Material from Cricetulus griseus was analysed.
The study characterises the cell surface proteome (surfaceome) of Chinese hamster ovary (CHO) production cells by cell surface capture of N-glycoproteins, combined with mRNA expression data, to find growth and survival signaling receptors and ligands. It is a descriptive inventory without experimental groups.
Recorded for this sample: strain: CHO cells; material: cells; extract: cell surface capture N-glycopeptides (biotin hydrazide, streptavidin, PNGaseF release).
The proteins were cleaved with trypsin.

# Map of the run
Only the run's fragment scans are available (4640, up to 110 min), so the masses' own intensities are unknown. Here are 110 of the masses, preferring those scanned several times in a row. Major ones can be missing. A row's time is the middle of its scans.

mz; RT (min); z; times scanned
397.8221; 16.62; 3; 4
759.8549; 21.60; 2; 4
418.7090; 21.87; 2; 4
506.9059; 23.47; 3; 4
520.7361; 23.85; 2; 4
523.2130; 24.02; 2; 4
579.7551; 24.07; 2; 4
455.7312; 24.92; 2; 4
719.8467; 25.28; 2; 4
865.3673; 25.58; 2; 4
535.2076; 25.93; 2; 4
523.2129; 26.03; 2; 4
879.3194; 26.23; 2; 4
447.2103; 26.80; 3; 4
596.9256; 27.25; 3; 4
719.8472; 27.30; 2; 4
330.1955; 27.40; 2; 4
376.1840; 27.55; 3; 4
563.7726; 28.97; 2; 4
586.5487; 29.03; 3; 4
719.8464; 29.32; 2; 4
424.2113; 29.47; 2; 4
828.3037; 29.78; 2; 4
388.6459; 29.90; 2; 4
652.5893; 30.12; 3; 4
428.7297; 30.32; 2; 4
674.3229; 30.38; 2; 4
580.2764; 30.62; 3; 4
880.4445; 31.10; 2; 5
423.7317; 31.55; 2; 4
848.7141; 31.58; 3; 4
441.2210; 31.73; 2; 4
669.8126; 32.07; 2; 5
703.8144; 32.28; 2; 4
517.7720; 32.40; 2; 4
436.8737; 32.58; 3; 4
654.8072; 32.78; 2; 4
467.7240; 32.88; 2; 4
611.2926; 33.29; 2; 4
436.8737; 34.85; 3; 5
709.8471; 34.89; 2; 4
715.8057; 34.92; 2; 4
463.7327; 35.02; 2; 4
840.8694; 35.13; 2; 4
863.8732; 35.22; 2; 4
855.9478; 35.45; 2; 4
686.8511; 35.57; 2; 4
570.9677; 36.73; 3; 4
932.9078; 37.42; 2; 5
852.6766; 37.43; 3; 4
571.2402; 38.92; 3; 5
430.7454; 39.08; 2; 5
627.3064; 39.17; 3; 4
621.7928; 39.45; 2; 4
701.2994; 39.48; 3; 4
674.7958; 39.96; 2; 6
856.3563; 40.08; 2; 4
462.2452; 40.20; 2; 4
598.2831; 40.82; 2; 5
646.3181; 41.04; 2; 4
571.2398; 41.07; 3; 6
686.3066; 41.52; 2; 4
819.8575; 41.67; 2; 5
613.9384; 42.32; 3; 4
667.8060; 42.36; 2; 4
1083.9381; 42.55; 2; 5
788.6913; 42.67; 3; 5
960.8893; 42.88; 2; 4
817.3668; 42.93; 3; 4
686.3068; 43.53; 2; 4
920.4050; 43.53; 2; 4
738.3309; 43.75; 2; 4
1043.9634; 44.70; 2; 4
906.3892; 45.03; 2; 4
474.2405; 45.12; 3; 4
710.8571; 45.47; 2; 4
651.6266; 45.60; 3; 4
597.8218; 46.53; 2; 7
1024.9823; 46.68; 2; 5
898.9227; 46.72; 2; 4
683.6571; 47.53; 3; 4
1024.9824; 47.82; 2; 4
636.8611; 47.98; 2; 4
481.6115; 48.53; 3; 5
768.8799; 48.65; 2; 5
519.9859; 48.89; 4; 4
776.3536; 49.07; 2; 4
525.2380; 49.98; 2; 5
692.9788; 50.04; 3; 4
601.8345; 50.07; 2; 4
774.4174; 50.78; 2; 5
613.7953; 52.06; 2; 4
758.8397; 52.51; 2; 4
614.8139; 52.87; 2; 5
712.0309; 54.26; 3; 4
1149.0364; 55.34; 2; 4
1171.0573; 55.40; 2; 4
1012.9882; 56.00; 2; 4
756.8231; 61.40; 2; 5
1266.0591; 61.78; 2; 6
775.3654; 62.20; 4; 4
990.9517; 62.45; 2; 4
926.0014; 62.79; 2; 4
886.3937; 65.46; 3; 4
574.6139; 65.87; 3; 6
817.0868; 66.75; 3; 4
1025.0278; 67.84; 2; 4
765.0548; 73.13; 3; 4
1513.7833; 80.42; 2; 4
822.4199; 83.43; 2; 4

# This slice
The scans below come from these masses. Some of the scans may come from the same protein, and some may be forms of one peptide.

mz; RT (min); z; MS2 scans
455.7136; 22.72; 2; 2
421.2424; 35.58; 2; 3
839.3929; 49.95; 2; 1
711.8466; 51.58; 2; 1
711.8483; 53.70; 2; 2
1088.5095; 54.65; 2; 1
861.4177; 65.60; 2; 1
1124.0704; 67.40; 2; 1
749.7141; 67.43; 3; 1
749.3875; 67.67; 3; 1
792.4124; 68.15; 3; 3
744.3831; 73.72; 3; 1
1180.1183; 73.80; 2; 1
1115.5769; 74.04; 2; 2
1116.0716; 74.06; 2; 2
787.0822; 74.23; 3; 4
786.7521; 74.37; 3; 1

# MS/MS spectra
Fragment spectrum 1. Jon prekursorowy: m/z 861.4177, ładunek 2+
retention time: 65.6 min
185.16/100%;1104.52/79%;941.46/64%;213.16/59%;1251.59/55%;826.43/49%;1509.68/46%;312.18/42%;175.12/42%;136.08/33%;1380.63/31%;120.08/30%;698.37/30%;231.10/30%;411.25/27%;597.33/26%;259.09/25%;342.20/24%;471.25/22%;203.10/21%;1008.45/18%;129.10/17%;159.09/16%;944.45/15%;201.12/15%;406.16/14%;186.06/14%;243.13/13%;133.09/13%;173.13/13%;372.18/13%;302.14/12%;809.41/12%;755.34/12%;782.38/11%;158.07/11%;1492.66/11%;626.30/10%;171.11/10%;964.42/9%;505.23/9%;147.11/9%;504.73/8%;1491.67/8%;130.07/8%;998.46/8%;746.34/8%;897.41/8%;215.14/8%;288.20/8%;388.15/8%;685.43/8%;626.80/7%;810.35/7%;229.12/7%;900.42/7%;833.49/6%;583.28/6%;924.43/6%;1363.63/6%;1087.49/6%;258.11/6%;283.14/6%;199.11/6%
Putative peptide: VIEEFYN[Deamidated]QTWVHR
Posterior probability: 99%
Fragment assignments: [(175.12, "y1"), (312.18, "y2"), (411.25, "y3"), (597.33, "y4"), (698.37, "y5"), (826.43, "y6"), (941.46, "y7"), (1104.52, "y8"), (1251.59, "y9"), (626.30, "y9 2+"), (1380.63, "y10"), (1509.68, "y11"), (755.34, "y11 2+"), (213.16, "b2"), (342.20, "b3"), (471.25, "b4"), (809.41, "y6-NH3"), (924.43, "y7-NH3"), (1087.49, "y8-NH3"), (1491.67, "y11-H2O"), (1492.66, "y11-NH3"), (746.34, "y11-H2O 2+"), (185.16, "a2"), (215.14, "internal IE-CO"), (231.10, "internal EE-CO"), (243.13, "internal IE"), (259.09, "internal EE"), (372.18, "internal IEE"), (388.15, "internal EEF-H2O"), (406.16, "internal EEF"), (120.08, "imm F"), (136.08, "imm Y"), (159.09, "imm W")]

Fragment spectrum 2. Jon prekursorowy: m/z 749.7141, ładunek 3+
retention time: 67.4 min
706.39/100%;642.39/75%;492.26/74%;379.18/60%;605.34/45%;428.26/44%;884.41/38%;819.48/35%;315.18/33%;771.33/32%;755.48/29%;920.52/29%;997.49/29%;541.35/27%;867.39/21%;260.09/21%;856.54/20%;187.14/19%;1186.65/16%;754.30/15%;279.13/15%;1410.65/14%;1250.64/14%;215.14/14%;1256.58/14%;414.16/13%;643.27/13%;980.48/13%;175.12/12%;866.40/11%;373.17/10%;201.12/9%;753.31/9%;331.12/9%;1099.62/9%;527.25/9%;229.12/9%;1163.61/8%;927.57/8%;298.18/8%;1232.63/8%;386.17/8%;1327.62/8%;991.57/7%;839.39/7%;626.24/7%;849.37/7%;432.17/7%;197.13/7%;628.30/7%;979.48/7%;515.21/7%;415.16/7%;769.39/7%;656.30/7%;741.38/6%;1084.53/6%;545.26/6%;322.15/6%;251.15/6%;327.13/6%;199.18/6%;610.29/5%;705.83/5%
Putative peptide: LDN[Deamidated]GNQQLLSGN[Deamidated]ATLTLIGM[Oxidation]R
Posterior probability: 85%
Alternative assignments: LDNGN[Deamidated]QQLLSGN[Deamidated]ATLTLIGM[Oxidation]R, probability 10%
The peaks do not settle the modification site.
Fragment assignments (top candidate): [(175.12, "y1"), (322.15, "y2"), (379.18, "y3"), (492.26, "y4"), (605.34, "y5"), (706.39, "y6"), (819.48, "y7"), (920.52, "y8"), (991.57, "y9"), (1163.61, "y11"), (1250.64, "y12"), (229.12, "b2"), (515.21, "b5"), (643.27, "b6"), (771.33, "b7"), (884.41, "b8"), (997.49, "b9"), (1084.53, "b10"), (1256.58, "b12"), (1327.62, "b13"), (315.18, "y3-CH4SO"), (428.26, "y4-CH4SO"), (541.35, "y5-CH4SO"), (642.39, "y6-CH4SO"), (755.48, "y7-CH4SO"), (927.57, "y9-CH4SO"), (1186.65, "y12-CH4SO"), (1232.63, "y12-H2O"), (626.24, "b6-NH3"), (754.30, "b7-NH3"), (866.40, "b8-H2O"), (867.39, "b8-NH3"), (979.48, "b9-H2O"), (980.48, "b9-NH3"), (1410.65, "b14-H2O"), (201.12, "a2"), (187.14, "internal TL-CO"), (197.13, "internal TL-H2O"), (215.14, "internal TL"), (260.09, "internal SGN[Deamidated]"), (331.12, "internal SGN[Deamidated]A"), (373.17, "internal LSGN[Deamidated]"), (415.16, "internal N[Deamidated]GNQ")]

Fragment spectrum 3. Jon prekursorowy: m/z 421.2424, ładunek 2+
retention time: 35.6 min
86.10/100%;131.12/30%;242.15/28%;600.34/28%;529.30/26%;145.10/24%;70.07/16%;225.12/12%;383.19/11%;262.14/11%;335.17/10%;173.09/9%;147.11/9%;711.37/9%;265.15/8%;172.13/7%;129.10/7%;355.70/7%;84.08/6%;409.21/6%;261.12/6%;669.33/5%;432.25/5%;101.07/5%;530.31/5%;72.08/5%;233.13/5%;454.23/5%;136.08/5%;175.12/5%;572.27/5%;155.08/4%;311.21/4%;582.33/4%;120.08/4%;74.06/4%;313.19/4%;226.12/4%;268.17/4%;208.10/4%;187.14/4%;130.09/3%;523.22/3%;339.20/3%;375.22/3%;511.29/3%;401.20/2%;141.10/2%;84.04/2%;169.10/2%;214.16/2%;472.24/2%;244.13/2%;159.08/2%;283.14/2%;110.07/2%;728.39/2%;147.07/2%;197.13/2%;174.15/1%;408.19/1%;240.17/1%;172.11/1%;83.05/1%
Putative peptide: LQAPGLN[Deamidated]K
Posterior probability: 99%
Fragment assignments: [(147.11, "y1"), (262.14, "y2"), (375.22, "y3"), (432.25, "y4"), (529.30, "y5"), (265.15, "y5 2+"), (600.34, "y6"), (728.39, "y7"), (242.15, "b2"), (313.19, "b3"), (129.10, "y1-H2O"), (130.09, "y1-NH3"), (244.13, "y2-H2O"), (711.37, "y7-NH3"), (225.12, "b2-NH3"), (214.16, "a2"), (141.10, "internal AP-CO"), (155.08, "internal PG"), (169.10, "internal AP"), (226.12, "internal APG"), (268.17, "internal PGL"), (339.20, "internal APGL"), (383.19, "internal PGLN[Deamidated]"), (70.07, "imm P"), (84.04, "imm Q-NH3"), (84.08, "imm K-NH3"), (86.10, "imm L/I"), (101.07, "imm Q")]

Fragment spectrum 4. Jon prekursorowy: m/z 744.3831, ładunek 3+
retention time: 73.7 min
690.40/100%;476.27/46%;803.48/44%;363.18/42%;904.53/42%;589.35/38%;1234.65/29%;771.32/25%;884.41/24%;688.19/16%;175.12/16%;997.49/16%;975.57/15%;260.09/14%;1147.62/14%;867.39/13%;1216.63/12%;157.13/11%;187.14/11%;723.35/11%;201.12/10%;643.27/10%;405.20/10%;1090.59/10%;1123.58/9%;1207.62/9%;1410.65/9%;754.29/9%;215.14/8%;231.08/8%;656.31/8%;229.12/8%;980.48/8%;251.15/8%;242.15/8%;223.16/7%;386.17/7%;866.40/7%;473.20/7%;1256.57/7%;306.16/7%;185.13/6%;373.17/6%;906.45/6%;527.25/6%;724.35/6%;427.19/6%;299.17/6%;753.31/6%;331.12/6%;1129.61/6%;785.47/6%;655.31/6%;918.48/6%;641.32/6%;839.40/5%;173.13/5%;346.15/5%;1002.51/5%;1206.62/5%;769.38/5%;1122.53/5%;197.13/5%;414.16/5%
Compared with scan 2, this peptide measures about 15.99 Da lighter. The peaks in common include that scan's b2, b6, b7, b8, b9, b12 and y1. Shifted by that mass: that scan's y2 to 306.16, y3 to 363.18, y4 to 476.27, y5 to 589.35, y6 to 690.40.
Putative peptide: LDN[Deamidated]GNQQLLSGN[Deamidated]ATLTLIGMR
Posterior probability: 80%
Alternative assignments: LDNGN[Deamidated]QQLLSGN[Deamidated]ATLTLIGMR, probability 20%
The peaks do not settle the modification site.
Fragment assignments (top candidate): [(175.12, "y1"), (306.16, "y2"), (363.18, "y3"), (476.27, "y4"), (589.35, "y5"), (690.40, "y6"), (803.48, "y7"), (904.53, "y8"), (975.57, "y9"), (1090.59, "y10"), (1147.62, "y11"), (1234.65, "y12"), (229.12, "b2"), (643.27, "b6"), (771.32, "b7"), (884.41, "b8"), (997.49, "b9"), (1256.57, "b12"), (346.15, "y3-NH3"), (785.47, "y7-H2O"), (1129.61, "y11-H2O"), (1216.63, "y12-H2O"), (754.29, "b7-NH3"), (866.40, "b8-H2O"), (867.39, "b8-NH3"), (980.48, "b9-NH3"), (1410.65, "b14-H2O"), (201.12, "a2"), (187.14, "internal TL-CO"), (197.13, "internal TL-H2O"), (215.14, "internal TL"), (242.15, "internal QL"), (260.09, "internal SGN[Deamidated]"), (331.12, "internal SGN[Deamidated]A"), (373.17, "internal LSGN[Deamidated]")]

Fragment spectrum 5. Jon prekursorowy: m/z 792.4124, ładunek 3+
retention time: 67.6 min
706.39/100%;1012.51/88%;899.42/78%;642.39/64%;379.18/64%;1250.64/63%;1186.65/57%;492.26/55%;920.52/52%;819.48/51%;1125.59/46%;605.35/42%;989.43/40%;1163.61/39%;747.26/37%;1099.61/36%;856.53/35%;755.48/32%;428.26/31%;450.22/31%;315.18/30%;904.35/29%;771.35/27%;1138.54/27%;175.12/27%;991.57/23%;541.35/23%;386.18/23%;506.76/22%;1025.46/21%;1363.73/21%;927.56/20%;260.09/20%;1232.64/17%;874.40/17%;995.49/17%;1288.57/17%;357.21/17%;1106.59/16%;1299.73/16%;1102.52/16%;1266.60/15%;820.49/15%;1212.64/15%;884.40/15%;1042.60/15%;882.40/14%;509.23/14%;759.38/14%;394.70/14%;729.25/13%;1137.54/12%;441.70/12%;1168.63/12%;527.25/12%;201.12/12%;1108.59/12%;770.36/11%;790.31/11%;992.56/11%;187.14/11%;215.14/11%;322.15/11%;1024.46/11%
Relative to scan 2, this peptide measures about 128.09 Da heavier. The peaks in common include scan 2's y3, y4, y5, y6, y7, y8, y11 and y12. Shifted by that mass: scan 2's b2 to 357.21 (b3 here), b7 to 899.42 (b8 here), b8 to 1012.51 (b9 here), b9 to 1125.59 (b10 here), b10 to 1212.64 (b11 here).
Putative peptide: KLDN[Deamidated]GNQQLLSGN[Deamidated]ATLTLIGM[Oxidation]R
Posterior probability: 85%
Alternative assignments: KLDNGN[Deamidated]QQLLSGN[Deamidated]ATLTLIGM[Oxidation]R, probability 10%
The peaks do not settle the modification site.
Fragment assignments (top candidate): [(175.12, "y1"), (322.15, "y2"), (379.18, "y3"), (492.26, "y4"), (605.35, "y5"), (706.39, "y6"), (819.48, "y7"), (920.52, "y8"), (1106.59, "y10"), (1163.61, "y11"), (1250.64, "y12"), (1363.73, "y13"), (357.21, "b3"), (386.18, "b7 2+"), (899.42, "b8"), (450.22, "b8 2+"), (1012.51, "b9"), (506.76, "b9 2+"), (1125.59, "b10"), (1212.64, "b11"), (315.18, "y3-CH4SO"), (428.26, "y4-CH4SO"), (541.35, "y5-CH4SO"), (642.39, "y6-CH4SO"), (755.48, "y7-CH4SO"), (927.56, "y9-CH4SO"), (1099.61, "y11-CH4SO"), (1186.65, "y12-CH4SO"), (1232.64, "y12-H2O"), (1299.73, "y13-CH4SO"), (882.40, "b8-NH3"), (441.70, "b8-NH3 2+"), (995.49, "b9-NH3"), (770.36, "b15-NH3 2+"), (187.14, "internal TL-CO"), (201.12, "internal LS"), (215.14, "internal TL"), (260.09, "internal SGN[Deamidated]")]

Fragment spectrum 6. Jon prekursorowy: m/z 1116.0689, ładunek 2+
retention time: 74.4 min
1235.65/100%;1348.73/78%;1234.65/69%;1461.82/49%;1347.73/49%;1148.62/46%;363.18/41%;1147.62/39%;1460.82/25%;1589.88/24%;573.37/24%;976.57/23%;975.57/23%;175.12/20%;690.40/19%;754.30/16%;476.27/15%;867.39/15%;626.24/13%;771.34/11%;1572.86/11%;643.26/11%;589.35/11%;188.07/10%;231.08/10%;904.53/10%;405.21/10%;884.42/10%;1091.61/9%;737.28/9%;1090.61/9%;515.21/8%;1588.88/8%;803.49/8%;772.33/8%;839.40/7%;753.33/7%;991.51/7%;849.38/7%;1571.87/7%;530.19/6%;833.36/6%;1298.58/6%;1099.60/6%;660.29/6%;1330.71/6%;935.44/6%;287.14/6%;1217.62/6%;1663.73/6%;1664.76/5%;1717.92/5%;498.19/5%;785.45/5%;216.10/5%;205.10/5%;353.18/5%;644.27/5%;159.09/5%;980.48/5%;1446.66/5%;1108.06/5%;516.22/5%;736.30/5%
Against scan 2, the neutral mass is about 16.00 Da lighter. The peaks in common include scan 2's b5, b7, b8 and y1. Shifted by that mass: that scan's y3 to 363.18, y4 to 476.27, y5 to 589.35, y6 to 690.40, y7 to 803.49.
Putative peptide: LDN[Deamidated]GNQQLLSGN[Deamidated]ATLTLIGMR
Posterior probability: 90%
Fragment assignments: [(175.12, "y1"), (363.18, "y3"), (476.27, "y4"), (589.35, "y5"), (690.40, "y6"), (803.49, "y7"), (904.53, "y8"), (975.57, "y9"), (1090.61, "y10"), (1147.62, "y11"), (1234.65, "y12"), (1347.73, "y13"), (1460.82, "y14"), (1588.88, "y15"), (515.21, "b5"), (771.34, "b7"), (884.42, "b8"), (1217.62, "y12-NH3"), (1330.71, "y13-NH3"), (1571.87, "y15-NH3"), (498.19, "b5-NH3"), (626.24, "b6-NH3"), (753.33, "b7-H2O"), (754.30, "b7-NH3"), (867.39, "b8-NH3"), (980.48, "b9-NH3"), (976.57, "y9 13C"), (1091.61, "y10 13C"), (1148.62, "y11 13C"), (1235.65, "y12 13C"), (1348.73, "y13 13C"), (1572.86, "y15-NH3 13C")]

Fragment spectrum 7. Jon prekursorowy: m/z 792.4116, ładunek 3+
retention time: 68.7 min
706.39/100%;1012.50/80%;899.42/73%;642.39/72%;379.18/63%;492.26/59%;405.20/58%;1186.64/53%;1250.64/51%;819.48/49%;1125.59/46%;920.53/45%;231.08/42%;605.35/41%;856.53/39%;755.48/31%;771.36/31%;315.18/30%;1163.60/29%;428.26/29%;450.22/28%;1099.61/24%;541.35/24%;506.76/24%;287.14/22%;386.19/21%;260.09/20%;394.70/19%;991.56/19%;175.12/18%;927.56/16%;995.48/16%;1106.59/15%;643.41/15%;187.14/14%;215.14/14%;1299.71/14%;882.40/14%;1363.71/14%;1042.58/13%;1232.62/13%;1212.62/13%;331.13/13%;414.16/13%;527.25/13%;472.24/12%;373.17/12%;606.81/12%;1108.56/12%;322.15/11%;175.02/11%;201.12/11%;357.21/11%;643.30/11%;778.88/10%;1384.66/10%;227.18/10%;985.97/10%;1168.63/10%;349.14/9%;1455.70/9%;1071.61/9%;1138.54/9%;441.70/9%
Same precursor as scan 5. The peaks in common include scan 5's y5, y6, y7, y8, y10, y11, y12 and y13.
Putative peptide: KLDN[Deamidated]GNQQLLSGN[Deamidated]ATLTLIGM[Oxidation]R
Posterior probability: 95%
Fragment assignments: [(175.12, "y1"), (322.15, "y2"), (379.18, "y3"), (492.26, "y4"), (605.35, "y5"), (706.39, "y6"), (819.48, "y7"), (920.53, "y8"), (991.56, "y9"), (1106.59, "y10"), (1163.60, "y11"), (1250.64, "y12"), (1363.71, "y13"), (357.21, "b3"), (472.24, "b4"), (643.30, "b6"), (771.36, "b7"), (386.19, "b7 2+"), (899.42, "b8"), (450.22, "b8 2+"), (1012.50, "b9"), (506.76, "b9 2+"), (1125.59, "b10"), (1212.62, "b11"), (606.81, "b11 2+"), (1384.66, "b13"), (1455.70, "b14"), (778.88, "b15 2+"), (315.18, "y3-CH4SO"), (428.26, "y4-CH4SO"), (541.35, "y5-CH4SO"), (642.39, "y6-CH4SO"), (755.48, "y7-CH4SO"), (856.53, "y8-CH4SO"), (927.56, "y9-CH4SO"), (1099.61, "y11-CH4SO"), (1186.64, "y12-CH4SO"), (1232.62, "y12-H2O"), (882.40, "b8-NH3"), (441.70, "b8-NH3 2+"), (995.48, "b9-NH3"), (1108.56, "b10-NH3"), (187.14, "internal TL-CO"), (201.12, "internal LS"), (215.14, "internal TL"), (227.18, "internal LL"), (260.09, "internal SGN[Deamidated]"), (331.13, "internal SGN[Deamidated]A"), (373.17, "internal LSGN[Deamidated]")]

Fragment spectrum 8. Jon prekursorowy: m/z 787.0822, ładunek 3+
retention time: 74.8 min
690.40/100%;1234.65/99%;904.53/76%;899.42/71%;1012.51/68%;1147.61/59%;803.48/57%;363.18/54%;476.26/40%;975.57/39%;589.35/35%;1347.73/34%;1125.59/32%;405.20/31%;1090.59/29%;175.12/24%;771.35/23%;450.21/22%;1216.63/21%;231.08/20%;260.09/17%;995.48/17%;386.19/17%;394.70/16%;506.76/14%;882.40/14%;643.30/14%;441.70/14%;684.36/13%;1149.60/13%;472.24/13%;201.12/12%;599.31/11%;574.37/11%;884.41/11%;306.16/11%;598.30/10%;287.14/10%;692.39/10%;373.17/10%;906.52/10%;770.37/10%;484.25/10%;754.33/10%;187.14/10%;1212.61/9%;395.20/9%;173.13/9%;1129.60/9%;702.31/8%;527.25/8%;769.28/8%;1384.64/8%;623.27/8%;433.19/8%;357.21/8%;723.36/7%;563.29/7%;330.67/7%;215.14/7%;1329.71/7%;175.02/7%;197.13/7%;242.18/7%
Compared with scan 7, this peptide measures about 15.99 Da lighter. The peaks in common include scan 7's b7 2+, b8, b8 2+, b9, b9 2+, b10, b11 and y1. Shifted by that mass: scan 7's y2 to 306.16, y3 to 363.18, y4 to 476.26, y5 to 589.35, y6 to 690.40.
Putative peptide: KLDN[Deamidated]GNQQLLSGN[Deamidated]ATLTLIGMR
Posterior probability: 95%
Fragment assignments: [(175.12, "y1"), (306.16, "y2"), (363.18, "y3"), (476.26, "y4"), (589.35, "y5"), (690.40, "y6"), (803.48, "y7"), (904.53, "y8"), (975.57, "y9"), (1090.59, "y10"), (1147.61, "y11"), (1234.65, "y12"), (1347.73, "y13"), (242.18, "b2"), (357.21, "b3"), (472.24, "b4"), (643.30, "b6"), (386.19, "b7 2+"), (899.42, "b8"), (450.21, "b8 2+"), (1012.51, "b9"), (506.76, "b9 2+"), (1125.59, "b10"), (563.29, "b10 2+"), (1212.61, "b11"), (1129.60, "y11-H2O"), (1216.63, "y12-H2O"), (1329.71, "y13-H2O"), (754.33, "b7-NH3"), (882.40, "b8-NH3"), (441.70, "b8-NH3 2+"), (995.48, "b9-NH3"), (598.30, "b11-NH3 2+"), (770.37, "b15-NH3 2+"), (173.13, "internal LS-CO"), (187.14, "internal TL-CO"), (197.13, "internal TL-H2O"), (201.12, "internal LS"), (215.14, "internal TL"), (260.09, "internal SGN[Deamidated]"), (373.17, "internal LSGN[Deamidated]")]

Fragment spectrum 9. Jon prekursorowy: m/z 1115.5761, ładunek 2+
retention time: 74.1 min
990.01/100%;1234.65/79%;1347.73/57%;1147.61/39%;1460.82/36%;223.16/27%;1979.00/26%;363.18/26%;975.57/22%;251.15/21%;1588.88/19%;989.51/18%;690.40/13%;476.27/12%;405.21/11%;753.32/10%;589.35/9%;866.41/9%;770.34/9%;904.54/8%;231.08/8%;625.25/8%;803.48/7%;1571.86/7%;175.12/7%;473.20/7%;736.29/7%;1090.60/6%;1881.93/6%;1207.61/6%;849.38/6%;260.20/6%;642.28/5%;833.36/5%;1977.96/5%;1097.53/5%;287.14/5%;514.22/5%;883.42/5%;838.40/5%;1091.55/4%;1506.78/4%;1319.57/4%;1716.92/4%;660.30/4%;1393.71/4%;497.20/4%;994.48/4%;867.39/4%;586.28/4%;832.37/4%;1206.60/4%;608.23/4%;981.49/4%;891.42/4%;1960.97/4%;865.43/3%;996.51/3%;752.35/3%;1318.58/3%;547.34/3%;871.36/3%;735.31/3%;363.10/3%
Against scan 6, this peptide measures about 0.99 Da lighter. Shared peaks include scan 6's y7, y9, y10, y11, y12, y13, y14 and y15. Shifted by that mass: that scan's b5 to 514.22, b7 to 770.34, b8 to 883.42.
Putative peptide: LDNGNQQLLSGN[Deamidated]ATLTLIGMR
Posterior probability: 99%
Fragment assignments: [(175.12, "y1"), (363.18, "y3"), (476.27, "y4"), (589.35, "y5"), (690.40, "y6"), (803.48, "y7"), (975.57, "y9"), (1090.60, "y10"), (1147.61, "y11"), (1234.65, "y12"), (1347.73, "y13"), (1460.82, "y14"), (1588.88, "y15"), (1716.92, "y16"), (514.22, "b5"), (642.28, "b6"), (770.34, "b7"), (883.42, "b8"), (996.51, "b9"), (1571.86, "y15-NH3"), (497.20, "b5-NH3"), (625.25, "b6-NH3"), (753.32, "b7-NH3"), (866.41, "b8-NH3")]

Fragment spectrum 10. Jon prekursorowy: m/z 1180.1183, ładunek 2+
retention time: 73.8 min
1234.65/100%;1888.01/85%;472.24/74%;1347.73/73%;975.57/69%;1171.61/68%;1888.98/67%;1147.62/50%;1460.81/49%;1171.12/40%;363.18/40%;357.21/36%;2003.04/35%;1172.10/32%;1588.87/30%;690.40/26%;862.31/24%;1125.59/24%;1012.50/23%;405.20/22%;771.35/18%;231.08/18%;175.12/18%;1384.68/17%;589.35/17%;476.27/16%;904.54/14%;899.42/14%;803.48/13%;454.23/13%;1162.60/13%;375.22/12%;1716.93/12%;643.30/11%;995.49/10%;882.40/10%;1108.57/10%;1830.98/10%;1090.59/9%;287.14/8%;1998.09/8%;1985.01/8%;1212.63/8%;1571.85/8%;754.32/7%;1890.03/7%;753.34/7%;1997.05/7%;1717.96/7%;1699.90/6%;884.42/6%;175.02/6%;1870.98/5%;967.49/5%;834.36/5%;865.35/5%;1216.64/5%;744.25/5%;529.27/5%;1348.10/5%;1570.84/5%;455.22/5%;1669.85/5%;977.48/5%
Same neutral mass as scan 8, at another charge. Recurring here: scan 8's y6, y7, y8, y9, y10, y11, y12 and y13.
Putative peptide: KLDN[Deamidated]GNQQLLSGN[Deamidated]ATLTLIGMR
Posterior probability: 98%
Fragment assignments: [(175.12, "y1"), (363.18, "y3"), (476.27, "y4"), (589.35, "y5"), (690.40, "y6"), (803.48, "y7"), (904.54, "y8"), (975.57, "y9"), (1090.59, "y10"), (1147.62, "y11"), (1234.65, "y12"), (1347.73, "y13"), (1460.81, "y14"), (1588.87, "y15"), (1716.93, "y16"), (1830.98, "y17"), (1888.01, "y18"), (2003.04, "y19"), (357.21, "b3"), (472.24, "b4"), (529.27, "b5"), (643.30, "b6"), (771.35, "b7"), (899.42, "b8"), (1012.50, "b9"), (1125.59, "b10"), (1212.63, "b11"), (1384.68, "b13"), (1669.85, "b16"), (1997.05, "b19"), (1216.64, "y12-H2O"), (1570.84, "y15-H2O"), (1571.85, "y15-NH3"), (1699.90, "y16-NH3"), (1870.98, "y18-NH3"), (1985.01, "y19-H2O"), (454.23, "b4-H2O"), (455.22, "b4-NH3"), (753.34, "b7-H2O"), (882.40, "b8-NH3"), (995.49, "b9-NH3"), (1108.57, "b10-NH3"), (1171.12, "parent-H2O 2+"), (1171.61, "parent-NH3 2+")]

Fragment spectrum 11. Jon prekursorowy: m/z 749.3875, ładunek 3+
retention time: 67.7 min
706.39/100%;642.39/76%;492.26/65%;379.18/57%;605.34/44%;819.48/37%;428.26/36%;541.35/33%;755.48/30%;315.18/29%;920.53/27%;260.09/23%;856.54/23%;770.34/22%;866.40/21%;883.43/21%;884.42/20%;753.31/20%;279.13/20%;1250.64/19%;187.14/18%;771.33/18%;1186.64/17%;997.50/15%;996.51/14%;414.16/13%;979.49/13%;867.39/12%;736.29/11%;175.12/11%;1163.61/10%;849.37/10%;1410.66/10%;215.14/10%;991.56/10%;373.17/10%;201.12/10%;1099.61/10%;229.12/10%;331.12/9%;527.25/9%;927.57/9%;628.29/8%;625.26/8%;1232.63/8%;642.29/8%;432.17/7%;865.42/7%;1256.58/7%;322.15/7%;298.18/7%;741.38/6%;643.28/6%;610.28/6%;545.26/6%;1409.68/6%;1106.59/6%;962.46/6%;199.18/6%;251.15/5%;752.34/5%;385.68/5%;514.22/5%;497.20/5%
Compared with scan 2, this peptide measures about 0.98 Da lighter. Recurring here: scan 2's y4, y5, y6, y7, y8, y9, y11 and y12. Moved by the same mass: scan 2's b5 to 514.22, b6 to 642.29, b7 to 770.34, b8 to 883.43, b9 to 996.51.
Putative peptide: LDNGNQQLLSGN[Deamidated]ATLTLIGM[Oxidation]R
Posterior probability: 99%
Fragment assignments: [(175.12, "y1"), (322.15, "y2"), (379.18, "y3"), (492.26, "y4"), (605.34, "y5"), (706.39, "y6"), (819.48, "y7"), (920.53, "y8"), (991.56, "y9"), (1106.59, "y10"), (1163.61, "y11"), (1250.64, "y12"), (229.12, "b2"), (514.22, "b5"), (642.29, "b6"), (770.34, "b7"), (883.43, "b8"), (996.51, "b9"), (315.18, "y3-CH4SO"), (428.26, "y4-CH4SO"), (541.35, "y5-CH4SO"), (642.39, "y6-CH4SO"), (755.48, "y7-CH4SO"), (927.57, "y9-CH4SO"), (1099.61, "y11-CH4SO"), (1186.64, "y12-CH4SO"), (1232.63, "y12-H2O"), (497.20, "b5-NH3"), (625.26, "b6-NH3"), (752.34, "b7-H2O"), (753.31, "b7-NH3"), (865.42, "b8-H2O"), (866.40, "b8-NH3"), (979.49, "b9-NH3"), (1409.68, "b14-H2O"), (1410.66, "b14-NH3"), (201.12, "a2"), (187.14, "internal TL-CO"), (215.14, "internal TL"), (260.09, "internal SGN[Deamidated]"), (331.12, "internal SGN[Deamidated]A"), (373.17, "internal LSGN[Deamidated]")]

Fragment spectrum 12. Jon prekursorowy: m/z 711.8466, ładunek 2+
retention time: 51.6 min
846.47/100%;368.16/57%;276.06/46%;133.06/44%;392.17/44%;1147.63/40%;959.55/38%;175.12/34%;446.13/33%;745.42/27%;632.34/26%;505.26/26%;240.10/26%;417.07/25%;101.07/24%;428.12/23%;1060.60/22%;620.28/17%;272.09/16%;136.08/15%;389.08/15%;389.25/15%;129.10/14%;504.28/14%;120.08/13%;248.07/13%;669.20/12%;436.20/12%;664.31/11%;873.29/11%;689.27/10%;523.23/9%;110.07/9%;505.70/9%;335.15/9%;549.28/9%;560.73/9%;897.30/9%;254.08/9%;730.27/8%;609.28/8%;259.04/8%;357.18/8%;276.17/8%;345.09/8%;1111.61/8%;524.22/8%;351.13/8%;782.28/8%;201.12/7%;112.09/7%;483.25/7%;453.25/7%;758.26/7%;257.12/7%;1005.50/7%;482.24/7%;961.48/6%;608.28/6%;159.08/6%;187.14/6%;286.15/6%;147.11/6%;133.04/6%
Putative peptide: NC[+58.0055]STITLQN[+0.9840]ITR
Posterior probability: 90%
Fragment assignments: [(175.12, "y1"), (276.17, "y2"), (389.25, "y3"), (504.28, "y4"), (632.34, "y5"), (745.42, "y6"), (846.47, "y7"), (959.55, "y8"), (1060.60, "y9"), (1147.63, "y10"), (276.06, "b2"), (259.04, "b2-NH3"), (345.09, "b3-H2O"), (446.13, "b4-H2O"), (248.07, "a2"), (357.18, "internal LQN[+0.9840]"), (101.07, "imm Q"), (112.09, "imm R-NH3")]

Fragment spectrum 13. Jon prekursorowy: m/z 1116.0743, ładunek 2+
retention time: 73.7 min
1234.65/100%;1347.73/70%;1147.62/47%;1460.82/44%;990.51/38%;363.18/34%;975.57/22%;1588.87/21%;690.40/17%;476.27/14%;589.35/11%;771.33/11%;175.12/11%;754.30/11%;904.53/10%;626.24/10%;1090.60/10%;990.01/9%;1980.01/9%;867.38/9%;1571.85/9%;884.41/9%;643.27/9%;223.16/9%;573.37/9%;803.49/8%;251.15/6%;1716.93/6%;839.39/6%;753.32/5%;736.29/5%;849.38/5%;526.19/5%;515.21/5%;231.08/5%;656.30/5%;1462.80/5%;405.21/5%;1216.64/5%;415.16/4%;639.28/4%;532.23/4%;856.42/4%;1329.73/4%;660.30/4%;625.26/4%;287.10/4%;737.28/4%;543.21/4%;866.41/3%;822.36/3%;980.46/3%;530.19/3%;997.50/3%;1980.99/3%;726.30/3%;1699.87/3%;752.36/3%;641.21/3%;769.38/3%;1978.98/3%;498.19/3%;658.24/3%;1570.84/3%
Same precursor as scan 6. Recurring here: that scan's y8, y9, y10, y11, y12, y13, y14 and y15.
Putative peptide: LDN[Deamidated]GNQQLLSGN[Deamidated]ATLTLIGMR
Posterior probability: 95%
Fragment assignments: [(175.12, "y1"), (363.18, "y3"), (476.27, "y4"), (589.35, "y5"), (690.40, "y6"), (803.49, "y7"), (904.53, "y8"), (975.57, "y9"), (1090.60, "y10"), (1147.62, "y11"), (1234.65, "y12"), (1347.73, "y13"), (1460.82, "y14"), (1588.87, "y15"), (1716.93, "y16"), (515.21, "b5"), (643.27, "b6"), (771.33, "b7"), (884.41, "b8"), (997.50, "b9"), (1216.64, "y12-H2O"), (1329.73, "y13-H2O"), (1571.85, "y15-NH3"), (498.19, "b5-NH3"), (625.26, "b6-H2O"), (626.24, "b6-NH3"), (753.32, "b7-H2O"), (754.30, "b7-NH3"), (867.38, "b8-NH3"), (980.46, "b9-NH3"), (856.42, "a8"), (287.10, "internal N[Deamidated]GN"), (415.16, "internal N[Deamidated]GNQ")]

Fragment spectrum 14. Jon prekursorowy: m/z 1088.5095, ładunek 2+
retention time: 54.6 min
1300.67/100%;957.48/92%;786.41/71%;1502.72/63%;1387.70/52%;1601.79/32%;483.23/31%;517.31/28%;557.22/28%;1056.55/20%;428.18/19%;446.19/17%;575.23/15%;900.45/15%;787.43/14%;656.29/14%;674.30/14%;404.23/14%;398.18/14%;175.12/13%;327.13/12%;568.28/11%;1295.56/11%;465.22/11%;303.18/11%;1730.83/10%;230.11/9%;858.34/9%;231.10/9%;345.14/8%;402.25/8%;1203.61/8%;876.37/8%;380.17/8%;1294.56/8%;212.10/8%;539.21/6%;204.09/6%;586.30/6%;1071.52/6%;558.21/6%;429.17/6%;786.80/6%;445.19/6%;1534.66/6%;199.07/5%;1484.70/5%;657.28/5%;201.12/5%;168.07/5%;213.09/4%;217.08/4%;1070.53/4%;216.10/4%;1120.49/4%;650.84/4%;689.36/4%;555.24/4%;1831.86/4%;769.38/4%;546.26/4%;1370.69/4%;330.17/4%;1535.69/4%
Putative peptide: DTQTEVDSPFVGNPGN[Deamidated]ITGAR
Posterior probability: 98%
Fragment assignments: [(175.12, "y1"), (303.18, "y3"), (404.23, "y4"), (517.31, "y5"), (689.36, "y7"), (786.41, "y8"), (900.45, "y9"), (957.48, "y10"), (1056.55, "y11"), (1203.61, "y12"), (1300.67, "y13"), (1387.70, "y14"), (1502.72, "y15"), (1601.79, "y16"), (1730.83, "y17"), (217.08, "b2"), (345.14, "b3"), (446.19, "b4"), (575.23, "b5"), (674.30, "b6"), (1120.49, "b10"), (769.38, "y8-NH3"), (1484.70, "y15-H2O"), (199.07, "b2-H2O"), (327.13, "b3-H2O"), (428.18, "b4-H2O"), (557.22, "b5-H2O"), (656.29, "b6-H2O"), (212.10, "internal NP"), (213.09, "internal TE-H2O"), (230.11, "internal TQ"), (231.10, "internal TE"), (330.17, "internal TEV"), (445.19, "internal TEVD")]

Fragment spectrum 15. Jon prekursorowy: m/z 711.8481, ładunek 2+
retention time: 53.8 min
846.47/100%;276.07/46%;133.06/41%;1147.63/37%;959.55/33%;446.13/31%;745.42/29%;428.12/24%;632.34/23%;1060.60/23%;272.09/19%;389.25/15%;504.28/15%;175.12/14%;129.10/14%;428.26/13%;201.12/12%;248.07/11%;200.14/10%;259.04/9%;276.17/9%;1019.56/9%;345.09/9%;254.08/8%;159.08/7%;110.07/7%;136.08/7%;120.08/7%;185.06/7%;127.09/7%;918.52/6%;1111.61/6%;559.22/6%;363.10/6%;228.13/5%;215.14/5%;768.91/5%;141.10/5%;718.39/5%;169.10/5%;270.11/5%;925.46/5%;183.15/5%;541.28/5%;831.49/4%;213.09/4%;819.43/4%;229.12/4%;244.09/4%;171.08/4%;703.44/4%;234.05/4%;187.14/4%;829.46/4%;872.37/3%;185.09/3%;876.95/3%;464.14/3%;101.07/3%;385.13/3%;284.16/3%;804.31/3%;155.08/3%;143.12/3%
Same precursor as scan 12, but 2 min later. Recurring here: that scan's y3, y4, y5, y6, y7, y8, y9 and y10.
Putative peptide: NC[+58.0055]STITLQN[+0.9840]ITR
Posterior probability: 90%
Fragment assignments: [(175.12, "y1"), (276.17, "y2"), (389.25, "y3"), (504.28, "y4"), (632.34, "y5"), (745.42, "y6"), (846.47, "y7"), (959.55, "y8"), (1060.60, "y9"), (1147.63, "y10"), (276.07, "b2"), (363.10, "b3"), (464.14, "b4"), (259.04, "b2-NH3"), (345.09, "b3-H2O"), (446.13, "b4-H2O"), (559.22, "b5-H2O"), (248.07, "a2"), (187.14, "internal TI-CO"), (201.12, "internal N[+0.9840]I-CO"), (215.14, "internal TI"), (229.12, "internal N[+0.9840]I"), (244.09, "internal QN[+0.9840]"), (101.07, "imm Q")]

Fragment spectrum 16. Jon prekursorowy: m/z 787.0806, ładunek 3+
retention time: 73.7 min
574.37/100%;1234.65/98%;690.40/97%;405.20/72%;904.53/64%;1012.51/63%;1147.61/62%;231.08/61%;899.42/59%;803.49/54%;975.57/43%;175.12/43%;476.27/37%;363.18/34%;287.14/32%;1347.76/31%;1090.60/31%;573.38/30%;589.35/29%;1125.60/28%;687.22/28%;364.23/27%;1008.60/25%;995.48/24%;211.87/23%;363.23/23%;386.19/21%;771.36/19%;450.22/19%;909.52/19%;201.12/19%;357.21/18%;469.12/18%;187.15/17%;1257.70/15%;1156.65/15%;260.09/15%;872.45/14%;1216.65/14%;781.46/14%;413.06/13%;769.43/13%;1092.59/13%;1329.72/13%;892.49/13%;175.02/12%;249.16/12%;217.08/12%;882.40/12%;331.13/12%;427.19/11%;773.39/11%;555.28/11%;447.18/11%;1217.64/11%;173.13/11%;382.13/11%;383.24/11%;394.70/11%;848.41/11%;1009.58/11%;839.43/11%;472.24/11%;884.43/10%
Same neutral mass as scan 10, in a different charge state and at about the same time. The peaks in common include that scan's y5, y6, y7, y8, y9, y10, y11 and y12.
Putative peptide: KLDN[Deamidated]GNQQLLSGN[Deamidated]ATLTLIGMR
Posterior probability: 95%
Fragment assignments: [(175.12, "y1"), (363.18, "y3"), (476.27, "y4"), (589.35, "y5"), (690.40, "y6"), (803.49, "y7"), (904.53, "y8"), (975.57, "y9"), (1090.60, "y10"), (1147.61, "y11"), (1234.65, "y12"), (357.21, "b3"), (472.24, "b4"), (771.36, "b7"), (386.19, "b7 2+"), (899.42, "b8"), (450.22, "b8 2+"), (1012.51, "b9"), (1125.60, "b10"), (1216.65, "y12-H2O"), (1217.64, "y12-NH3"), (1329.72, "y13-H2O"), (882.40, "b8-NH3"), (995.48, "b9-NH3"), (173.13, "internal LS-CO"), (201.12, "internal LS"), (260.09, "internal SGN[Deamidated]")]

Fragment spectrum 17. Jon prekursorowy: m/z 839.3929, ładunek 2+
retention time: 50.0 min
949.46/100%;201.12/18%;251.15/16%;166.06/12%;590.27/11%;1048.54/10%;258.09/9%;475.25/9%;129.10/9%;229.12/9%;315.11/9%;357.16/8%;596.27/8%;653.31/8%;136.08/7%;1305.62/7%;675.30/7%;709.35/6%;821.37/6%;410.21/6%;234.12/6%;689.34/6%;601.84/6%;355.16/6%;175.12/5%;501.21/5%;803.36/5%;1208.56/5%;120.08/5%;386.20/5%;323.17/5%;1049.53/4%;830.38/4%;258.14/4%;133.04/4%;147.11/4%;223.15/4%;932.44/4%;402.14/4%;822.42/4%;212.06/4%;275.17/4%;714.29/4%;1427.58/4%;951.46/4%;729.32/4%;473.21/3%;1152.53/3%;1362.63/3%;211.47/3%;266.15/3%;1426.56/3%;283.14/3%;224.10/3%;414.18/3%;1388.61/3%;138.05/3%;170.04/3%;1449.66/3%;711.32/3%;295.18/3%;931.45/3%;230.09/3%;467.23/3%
Putative peptide: NLSGPC[+58.0055]VPYVDAEQK
Posterior probability: 90%
Fragment assignments: [(147.11, "y1"), (275.17, "y2"), (475.25, "y4"), (590.27, "y5"), (689.34, "y6"), (949.46, "y8"), (1048.54, "y9"), (729.32, "b7"), (129.10, "y1-H2O"), (258.14, "y2-NH3"), (931.45, "y8-H2O"), (932.44, "y8-NH3"), (596.27, "y10-H2O 2+"), (355.16, "b4-NH3"), (711.32, "b7-H2O"), (830.38, "parent-H2O 2+"), (201.12, "internal LS"), (675.30, "internal PYVDAE"), (136.08, "imm Y")]

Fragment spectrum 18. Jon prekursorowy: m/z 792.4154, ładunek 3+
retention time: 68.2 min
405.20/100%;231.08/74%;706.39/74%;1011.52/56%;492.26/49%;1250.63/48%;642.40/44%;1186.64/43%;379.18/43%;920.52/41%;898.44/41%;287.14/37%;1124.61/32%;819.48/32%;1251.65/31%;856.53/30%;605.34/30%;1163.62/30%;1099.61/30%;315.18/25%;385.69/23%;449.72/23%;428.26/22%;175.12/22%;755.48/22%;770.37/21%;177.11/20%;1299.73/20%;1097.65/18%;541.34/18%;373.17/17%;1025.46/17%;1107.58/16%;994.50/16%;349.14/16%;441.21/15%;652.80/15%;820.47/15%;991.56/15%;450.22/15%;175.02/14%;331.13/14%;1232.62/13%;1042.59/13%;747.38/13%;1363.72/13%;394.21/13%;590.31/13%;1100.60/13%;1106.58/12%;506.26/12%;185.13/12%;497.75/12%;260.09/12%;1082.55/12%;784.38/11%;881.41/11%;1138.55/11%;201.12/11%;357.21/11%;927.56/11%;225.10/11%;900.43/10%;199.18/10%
Putative peptide: KLDNGNQQLLSGN[Deamidated]ATLTLIGM[Oxidation]R via the M+1 peak
Posterior probability: 90%
Fragment assignments: [(175.12, "y1"), (379.18, "y3"), (492.26, "y4"), (605.34, "y5"), (706.39, "y6"), (819.48, "y7"), (920.52, "y8"), (991.56, "y9"), (1106.58, "y10"), (1163.62, "y11"), (1250.63, "y12"), (1363.72, "y13"), (357.21, "b3"), (385.69, "b7 2+"), (898.44, "b8"), (449.72, "b8 2+"), (1011.52, "b9"), (506.26, "b9 2+"), (1124.61, "b10"), (315.18, "y3-CH4SO"), (428.26, "y4-CH4SO"), (541.34, "y5-CH4SO"), (856.53, "y8-CH4SO"), (927.56, "y9-CH4SO"), (1042.59, "y10-CH4SO"), (1099.61, "y11-CH4SO"), (1186.64, "y12-CH4SO"), (1232.62, "y12-H2O"), (1299.73, "y13-CH4SO"), (881.41, "b8-NH3"), (441.21, "b8-NH3 2+"), (994.50, "b9-NH3"), (497.75, "b9-NH3 2+"), (1107.58, "b10-NH3"), (201.12, "internal LS"), (260.09, "internal SGN[Deamidated]"), (373.17, "internal LSGN[Deamidated]")]

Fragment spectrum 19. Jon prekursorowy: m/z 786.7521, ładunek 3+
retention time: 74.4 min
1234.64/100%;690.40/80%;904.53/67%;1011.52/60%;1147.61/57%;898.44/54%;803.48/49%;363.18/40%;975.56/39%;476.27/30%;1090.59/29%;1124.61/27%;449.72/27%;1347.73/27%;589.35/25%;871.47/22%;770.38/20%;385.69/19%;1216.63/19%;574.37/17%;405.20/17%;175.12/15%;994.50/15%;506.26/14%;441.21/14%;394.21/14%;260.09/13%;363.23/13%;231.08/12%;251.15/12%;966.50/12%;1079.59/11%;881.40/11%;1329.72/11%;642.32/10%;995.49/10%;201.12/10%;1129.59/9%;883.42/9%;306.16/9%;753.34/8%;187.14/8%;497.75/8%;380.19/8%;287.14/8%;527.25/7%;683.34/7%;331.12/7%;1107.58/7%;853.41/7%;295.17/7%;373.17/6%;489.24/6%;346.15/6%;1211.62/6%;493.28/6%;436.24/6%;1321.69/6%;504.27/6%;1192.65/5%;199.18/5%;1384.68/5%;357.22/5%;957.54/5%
Relative to scan 16, this peptide measures about 0.99 Da lighter. Recurring here: scan 16's y5, y6, y7, y8, y9, y10, y11 and y12. Shifted by that mass, divided by the ion's charge: that scan's b7 to 770.38, b7 2+ to 385.69, b8 to 898.44, b8 2+ to 449.72, b9 to 1011.52.
Putative peptide: KLDNGNQQLLSGN[Deamidated]ATLTLIGMR
Posterior probability: 99%
Fragment assignments: [(175.12, "y1"), (306.16, "y2"), (363.18, "y3"), (476.27, "y4"), (589.35, "y5"), (690.40, "y6"), (803.48, "y7"), (904.53, "y8"), (975.56, "y9"), (1090.59, "y10"), (1147.61, "y11"), (1234.64, "y12"), (1347.73, "y13"), (357.22, "b3"), (642.32, "b6"), (770.38, "b7"), (385.69, "b7 2+"), (898.44, "b8"), (449.72, "b8 2+"), (1011.52, "b9"), (506.26, "b9 2+"), (1124.61, "b10"), (346.15, "y3-NH3"), (1129.59, "y11-H2O"), (1216.63, "y12-H2O"), (1329.72, "y13-H2O"), (881.40, "b8-NH3"), (441.21, "b8-NH3 2+"), (994.50, "b9-NH3"), (497.75, "b9-NH3 2+"), (1107.58, "b10-NH3"), (683.34, "b13-H2O 2+"), (201.12, "internal LS"), (260.09, "internal SGN[Deamidated]"), (331.12, "internal SGN[Deamidated]A"), (373.17, "internal LSGN[Deamidated]")]

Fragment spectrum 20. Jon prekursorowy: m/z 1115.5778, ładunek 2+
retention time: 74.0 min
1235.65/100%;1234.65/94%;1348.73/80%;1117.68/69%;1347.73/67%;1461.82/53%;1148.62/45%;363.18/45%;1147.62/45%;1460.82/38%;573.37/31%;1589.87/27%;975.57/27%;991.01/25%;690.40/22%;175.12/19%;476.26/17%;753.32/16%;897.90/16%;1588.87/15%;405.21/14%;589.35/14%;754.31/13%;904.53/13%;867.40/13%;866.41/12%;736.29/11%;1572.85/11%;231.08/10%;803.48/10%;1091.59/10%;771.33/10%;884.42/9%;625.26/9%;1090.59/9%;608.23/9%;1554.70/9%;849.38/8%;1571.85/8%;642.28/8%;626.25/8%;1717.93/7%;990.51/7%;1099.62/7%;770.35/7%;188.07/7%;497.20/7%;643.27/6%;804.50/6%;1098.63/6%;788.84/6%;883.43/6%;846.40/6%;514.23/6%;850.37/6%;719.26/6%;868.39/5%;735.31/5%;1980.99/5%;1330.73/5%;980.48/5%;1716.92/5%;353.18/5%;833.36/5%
Same precursor as scan 9 and at about the same time. Recurring here: that scan's y9, y10, y11, y12, y13, y14, y15 and y16.
Putative peptide: LDNGNQQLLSGN[Deamidated]ATLTLIGMR
Posterior probability: 99%
Fragment assignments: [(175.12, "y1"), (363.18, "y3"), (476.26, "y4"), (589.35, "y5"), (690.40, "y6"), (803.48, "y7"), (904.53, "y8"), (975.57, "y9"), (1090.59, "y10"), (1147.62, "y11"), (1234.65, "y12"), (1347.73, "y13"), (1460.82, "y14"), (1588.87, "y15"), (1716.92, "y16"), (514.23, "b5"), (642.28, "b6"), (770.35, "b7"), (883.43, "b8"), (1571.85, "y15-NH3"), (497.20, "b5-NH3"), (625.26, "b6-NH3"), (753.32, "b7-NH3"), (866.41, "b8-NH3"), (867.40, "b8-NH3 13C"), (1091.59, "y10 13C"), (1148.62, "y11 13C"), (1235.65, "y12 13C"), (1348.73, "y13 13C"), (1461.82, "y14 13C"), (1572.85, "y15-NH3 13C"), (1589.87, "y15 13C"), (1717.93, "y16 13C")]

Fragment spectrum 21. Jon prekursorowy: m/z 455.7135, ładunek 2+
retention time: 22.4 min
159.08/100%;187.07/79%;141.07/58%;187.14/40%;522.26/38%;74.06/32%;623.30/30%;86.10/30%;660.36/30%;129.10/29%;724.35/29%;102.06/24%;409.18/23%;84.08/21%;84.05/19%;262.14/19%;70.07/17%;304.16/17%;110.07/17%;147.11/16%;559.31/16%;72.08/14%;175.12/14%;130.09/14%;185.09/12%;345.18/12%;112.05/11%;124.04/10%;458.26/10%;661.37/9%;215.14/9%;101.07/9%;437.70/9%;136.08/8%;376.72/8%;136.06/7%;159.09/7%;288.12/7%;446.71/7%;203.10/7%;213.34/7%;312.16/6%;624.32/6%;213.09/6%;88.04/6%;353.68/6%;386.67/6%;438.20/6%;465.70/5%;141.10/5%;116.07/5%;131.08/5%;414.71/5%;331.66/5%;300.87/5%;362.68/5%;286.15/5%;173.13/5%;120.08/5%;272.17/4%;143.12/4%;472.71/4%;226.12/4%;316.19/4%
Putative peptide: GETTLM[Oxidation]N[Deamidated]K
Posterior probability: 99%
Fragment assignments: [(147.11, "y1"), (262.14, "y2"), (409.18, "y3"), (522.26, "y4"), (623.30, "y5"), (312.16, "y5 2+"), (724.35, "y6"), (362.68, "y6 2+"), (187.07, "b2"), (288.12, "b3"), (129.10, "y1-H2O"), (130.09, "y1-NH3"), (345.18, "y3-CH4SO"), (458.26, "y4-CH4SO"), (559.31, "y5-CH4SO"), (660.36, "y6-CH4SO"), (353.68, "y6-H2O 2+"), (159.08, "a2"), (446.71, "parent-H2O 2+"), (185.09, "internal TT-H2O"), (187.14, "internal TL-CO"), (203.10, "internal TT"), (215.14, "internal TL"), (316.19, "internal TTL"), (74.06, "imm T"), (84.05, "imm E-H2O"), (84.08, "imm K-NH3"), (86.10, "imm L/I"), (102.06, "imm E")]

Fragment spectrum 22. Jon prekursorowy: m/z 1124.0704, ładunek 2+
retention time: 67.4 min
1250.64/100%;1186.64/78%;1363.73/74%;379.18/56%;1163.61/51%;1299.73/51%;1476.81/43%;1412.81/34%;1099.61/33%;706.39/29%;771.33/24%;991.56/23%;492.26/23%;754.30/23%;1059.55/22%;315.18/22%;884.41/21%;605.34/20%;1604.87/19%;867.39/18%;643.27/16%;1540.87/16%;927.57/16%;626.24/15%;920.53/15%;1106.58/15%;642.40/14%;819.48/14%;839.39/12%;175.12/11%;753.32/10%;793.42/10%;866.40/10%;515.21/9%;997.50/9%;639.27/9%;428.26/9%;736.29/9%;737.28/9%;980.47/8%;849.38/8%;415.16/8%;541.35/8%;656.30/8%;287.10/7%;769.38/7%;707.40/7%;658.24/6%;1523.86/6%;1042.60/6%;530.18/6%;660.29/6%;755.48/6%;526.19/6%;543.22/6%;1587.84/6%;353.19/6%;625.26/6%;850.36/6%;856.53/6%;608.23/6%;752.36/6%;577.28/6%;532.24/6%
Same neutral mass as scan 2, at another charge and at about the same time. The peaks in common include that scan's y4, y5, y6, y7, y8, y9, y11 and y12.
Putative peptide: LDN[Deamidated]GNQQLLSGN[Deamidated]ATLTLIGM[Oxidation]R
Posterior probability: 85%
Alternative assignments: LDNGN[Deamidated]QQLLSGN[Deamidated]ATLTLIGM[Oxidation]R, probability 10%
The peaks do not settle the modification site.
Fragment assignments (top candidate): [(175.12, "y1"), (379.18, "y3"), (492.26, "y4"), (605.34, "y5"), (706.39, "y6"), (819.48, "y7"), (920.53, "y8"), (991.56, "y9"), (1163.61, "y11"), (1250.64, "y12"), (1363.73, "y13"), (1476.81, "y14"), (1604.87, "y15"), (515.21, "b5"), (643.27, "b6"), (771.33, "b7"), (884.41, "b8"), (997.50, "b9"), (315.18, "y3-CH4SO"), (428.26, "y4-CH4SO"), (541.35, "y5-CH4SO"), (642.40, "y6-CH4SO"), (755.48, "y7-CH4SO"), (1099.61, "y11-CH4SO"), (1186.64, "y12-CH4SO"), (1299.73, "y13-CH4SO"), (1412.81, "y14-CH4SO"), (1540.87, "y15-CH4SO"), (1587.84, "y15-NH3"), (625.26, "b6-H2O"), (626.24, "b6-NH3"), (753.32, "b7-H2O"), (754.30, "b7-NH3"), (866.40, "b8-H2O"), (867.39, "b8-NH3"), (980.47, "b9-NH3"), (287.10, "internal N[Deamidated]GN"), (415.16, "internal N[Deamidated]GNQ")]

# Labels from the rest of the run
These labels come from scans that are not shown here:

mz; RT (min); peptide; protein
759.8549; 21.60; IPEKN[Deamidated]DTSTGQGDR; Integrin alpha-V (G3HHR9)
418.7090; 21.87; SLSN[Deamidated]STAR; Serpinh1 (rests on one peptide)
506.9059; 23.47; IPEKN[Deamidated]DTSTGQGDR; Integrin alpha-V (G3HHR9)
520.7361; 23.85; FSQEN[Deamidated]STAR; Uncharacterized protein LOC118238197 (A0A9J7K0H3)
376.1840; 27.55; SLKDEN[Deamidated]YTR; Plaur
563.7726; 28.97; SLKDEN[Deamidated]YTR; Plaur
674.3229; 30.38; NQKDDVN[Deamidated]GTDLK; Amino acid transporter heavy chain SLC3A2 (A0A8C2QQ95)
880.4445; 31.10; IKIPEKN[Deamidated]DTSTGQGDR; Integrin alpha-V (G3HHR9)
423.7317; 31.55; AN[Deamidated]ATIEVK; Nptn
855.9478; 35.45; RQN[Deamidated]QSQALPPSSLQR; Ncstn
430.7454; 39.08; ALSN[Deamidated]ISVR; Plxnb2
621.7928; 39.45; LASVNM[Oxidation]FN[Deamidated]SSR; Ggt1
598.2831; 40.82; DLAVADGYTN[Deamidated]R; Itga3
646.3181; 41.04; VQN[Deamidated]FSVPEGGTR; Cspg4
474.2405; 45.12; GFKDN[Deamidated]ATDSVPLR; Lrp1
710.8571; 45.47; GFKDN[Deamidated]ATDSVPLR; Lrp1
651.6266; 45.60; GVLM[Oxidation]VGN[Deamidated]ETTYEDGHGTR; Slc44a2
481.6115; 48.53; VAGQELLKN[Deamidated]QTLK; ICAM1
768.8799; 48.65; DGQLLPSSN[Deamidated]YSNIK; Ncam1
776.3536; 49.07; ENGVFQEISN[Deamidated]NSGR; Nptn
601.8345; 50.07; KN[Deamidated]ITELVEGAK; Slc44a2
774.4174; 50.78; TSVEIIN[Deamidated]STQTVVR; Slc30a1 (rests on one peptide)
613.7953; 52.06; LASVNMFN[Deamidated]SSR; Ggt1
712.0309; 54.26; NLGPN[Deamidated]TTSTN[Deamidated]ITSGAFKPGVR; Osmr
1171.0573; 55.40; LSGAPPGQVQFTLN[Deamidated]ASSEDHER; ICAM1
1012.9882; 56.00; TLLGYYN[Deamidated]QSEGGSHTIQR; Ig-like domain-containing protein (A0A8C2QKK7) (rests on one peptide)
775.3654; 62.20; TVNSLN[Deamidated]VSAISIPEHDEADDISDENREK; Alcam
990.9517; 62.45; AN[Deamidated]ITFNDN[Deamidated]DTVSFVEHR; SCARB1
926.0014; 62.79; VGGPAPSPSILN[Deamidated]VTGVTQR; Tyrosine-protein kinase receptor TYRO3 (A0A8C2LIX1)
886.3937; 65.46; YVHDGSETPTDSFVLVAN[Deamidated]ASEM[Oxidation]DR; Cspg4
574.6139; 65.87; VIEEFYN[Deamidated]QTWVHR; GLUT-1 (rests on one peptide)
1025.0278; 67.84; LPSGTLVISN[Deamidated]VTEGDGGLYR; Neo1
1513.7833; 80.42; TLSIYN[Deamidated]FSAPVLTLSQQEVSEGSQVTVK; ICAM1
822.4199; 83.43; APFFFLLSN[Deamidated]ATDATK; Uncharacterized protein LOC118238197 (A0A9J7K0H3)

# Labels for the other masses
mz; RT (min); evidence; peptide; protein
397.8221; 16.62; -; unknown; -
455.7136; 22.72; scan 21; GETTLM[Oxidation]N[Deamidated]K; Vcam1
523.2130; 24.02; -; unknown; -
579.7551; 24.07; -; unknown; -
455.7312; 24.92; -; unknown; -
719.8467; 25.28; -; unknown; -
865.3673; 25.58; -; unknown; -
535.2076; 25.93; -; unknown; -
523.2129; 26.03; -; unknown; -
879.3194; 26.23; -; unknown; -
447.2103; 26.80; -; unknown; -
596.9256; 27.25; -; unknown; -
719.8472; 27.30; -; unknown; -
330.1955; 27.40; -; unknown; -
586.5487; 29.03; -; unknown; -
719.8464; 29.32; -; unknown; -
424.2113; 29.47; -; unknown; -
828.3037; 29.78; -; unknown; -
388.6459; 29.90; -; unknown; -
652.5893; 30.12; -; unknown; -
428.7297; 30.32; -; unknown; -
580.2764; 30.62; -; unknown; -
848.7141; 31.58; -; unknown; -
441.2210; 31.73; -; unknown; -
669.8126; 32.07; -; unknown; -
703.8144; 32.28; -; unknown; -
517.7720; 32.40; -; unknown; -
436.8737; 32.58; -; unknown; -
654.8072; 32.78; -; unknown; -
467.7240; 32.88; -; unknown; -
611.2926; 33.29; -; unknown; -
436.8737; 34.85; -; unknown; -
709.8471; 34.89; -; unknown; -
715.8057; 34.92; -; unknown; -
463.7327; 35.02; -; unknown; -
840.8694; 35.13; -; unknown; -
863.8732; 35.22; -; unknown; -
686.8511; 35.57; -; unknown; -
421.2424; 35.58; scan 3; LQAPGLN[Deamidated]K; Axl
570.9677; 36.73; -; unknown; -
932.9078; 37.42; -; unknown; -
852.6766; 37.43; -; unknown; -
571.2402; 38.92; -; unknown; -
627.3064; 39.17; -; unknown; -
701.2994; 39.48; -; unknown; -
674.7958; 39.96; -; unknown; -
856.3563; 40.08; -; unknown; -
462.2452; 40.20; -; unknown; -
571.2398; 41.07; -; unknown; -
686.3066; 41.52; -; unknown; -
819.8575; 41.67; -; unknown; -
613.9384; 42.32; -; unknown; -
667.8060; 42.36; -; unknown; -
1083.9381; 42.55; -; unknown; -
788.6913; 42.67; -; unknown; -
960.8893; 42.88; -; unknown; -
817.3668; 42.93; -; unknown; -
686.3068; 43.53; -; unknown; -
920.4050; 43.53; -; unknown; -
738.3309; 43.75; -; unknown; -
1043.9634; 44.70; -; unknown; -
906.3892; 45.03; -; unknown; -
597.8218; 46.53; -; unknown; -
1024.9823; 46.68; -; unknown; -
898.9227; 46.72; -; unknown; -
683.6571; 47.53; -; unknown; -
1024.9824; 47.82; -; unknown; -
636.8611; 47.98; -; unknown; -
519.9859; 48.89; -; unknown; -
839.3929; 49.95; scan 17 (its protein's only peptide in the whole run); NLSGPC[+58.0055]VPYVDAEQK; Adam17 (rests on one peptide)
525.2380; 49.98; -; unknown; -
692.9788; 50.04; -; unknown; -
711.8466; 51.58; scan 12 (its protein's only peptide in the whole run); NC[+58.0055]STITLQN[+0.9840]ITR; Dag1 (rests on one peptide)
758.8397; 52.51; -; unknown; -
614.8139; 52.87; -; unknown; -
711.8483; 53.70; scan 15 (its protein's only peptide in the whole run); NC[+58.0055]STITLQN[+0.9840]ITR; Dag1 (rests on one peptide)
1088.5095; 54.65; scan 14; DTQTEVDSPFVGNPGN[Deamidated]ITGAR; Axl
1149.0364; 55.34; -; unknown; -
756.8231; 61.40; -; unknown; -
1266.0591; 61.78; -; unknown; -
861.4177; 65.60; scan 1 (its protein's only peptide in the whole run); VIEEFYN[Deamidated]QTWVHR; GLUT-1 (rests on one peptide)
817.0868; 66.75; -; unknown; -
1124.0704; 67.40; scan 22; LDN[Deamidated]GNQQLLSGN[Deamidated]ATLTLIGM[Oxidation]R (site uncertain); Vcam1
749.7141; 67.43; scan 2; LDN[Deamidated]GNQQLLSGN[Deamidated]ATLTLIGM[Oxidation]R (site uncertain); Vcam1
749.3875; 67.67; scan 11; LDNGNQQLLSGN[Deamidated]ATLTLIGM[Oxidation]R; Vcam1
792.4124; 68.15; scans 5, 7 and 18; KLDN[Deamidated]GNQQLLSGN[Deamidated]ATLTLIGM[Oxidation]R; Vcam1
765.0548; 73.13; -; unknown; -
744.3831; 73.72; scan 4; LDN[Deamidated]GNQQLLSGN[Deamidated]ATLTLIGMR (site uncertain); Vcam1
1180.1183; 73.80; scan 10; KLDN[Deamidated]GNQQLLSGN[Deamidated]ATLTLIGMR; Vcam1
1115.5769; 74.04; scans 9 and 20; LDNGNQQLLSGN[Deamidated]ATLTLIGMR; Vcam1
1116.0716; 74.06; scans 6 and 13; LDN[Deamidated]GNQQLLSGN[Deamidated]ATLTLIGMR; Vcam1
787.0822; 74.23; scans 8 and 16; KLDN[Deamidated]GNQQLLSGN[Deamidated]ATLTLIGMR; Vcam1
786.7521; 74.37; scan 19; KLDNGNQQLLSGN[Deamidated]ATLTLIGMR; Vcam1

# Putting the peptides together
- Scans 2, 4, 5, 6, 7, 8, 9, 10, 11, 13, 16, 18, 19, 20, 21 and 22: 3 peptides of Vascular cell adhesion protein 1 (Vcam1, A0A9J7J6F1). These scans cover residues 258-279 and 440-447 of its 736 residues.
- Scans 3 and 14: 2 peptides of Tyrosine-protein kinase receptor UFO (Axl, A0A9J7GHS8). These scans cover residues 22-42 and 186-193 of its 888 residues.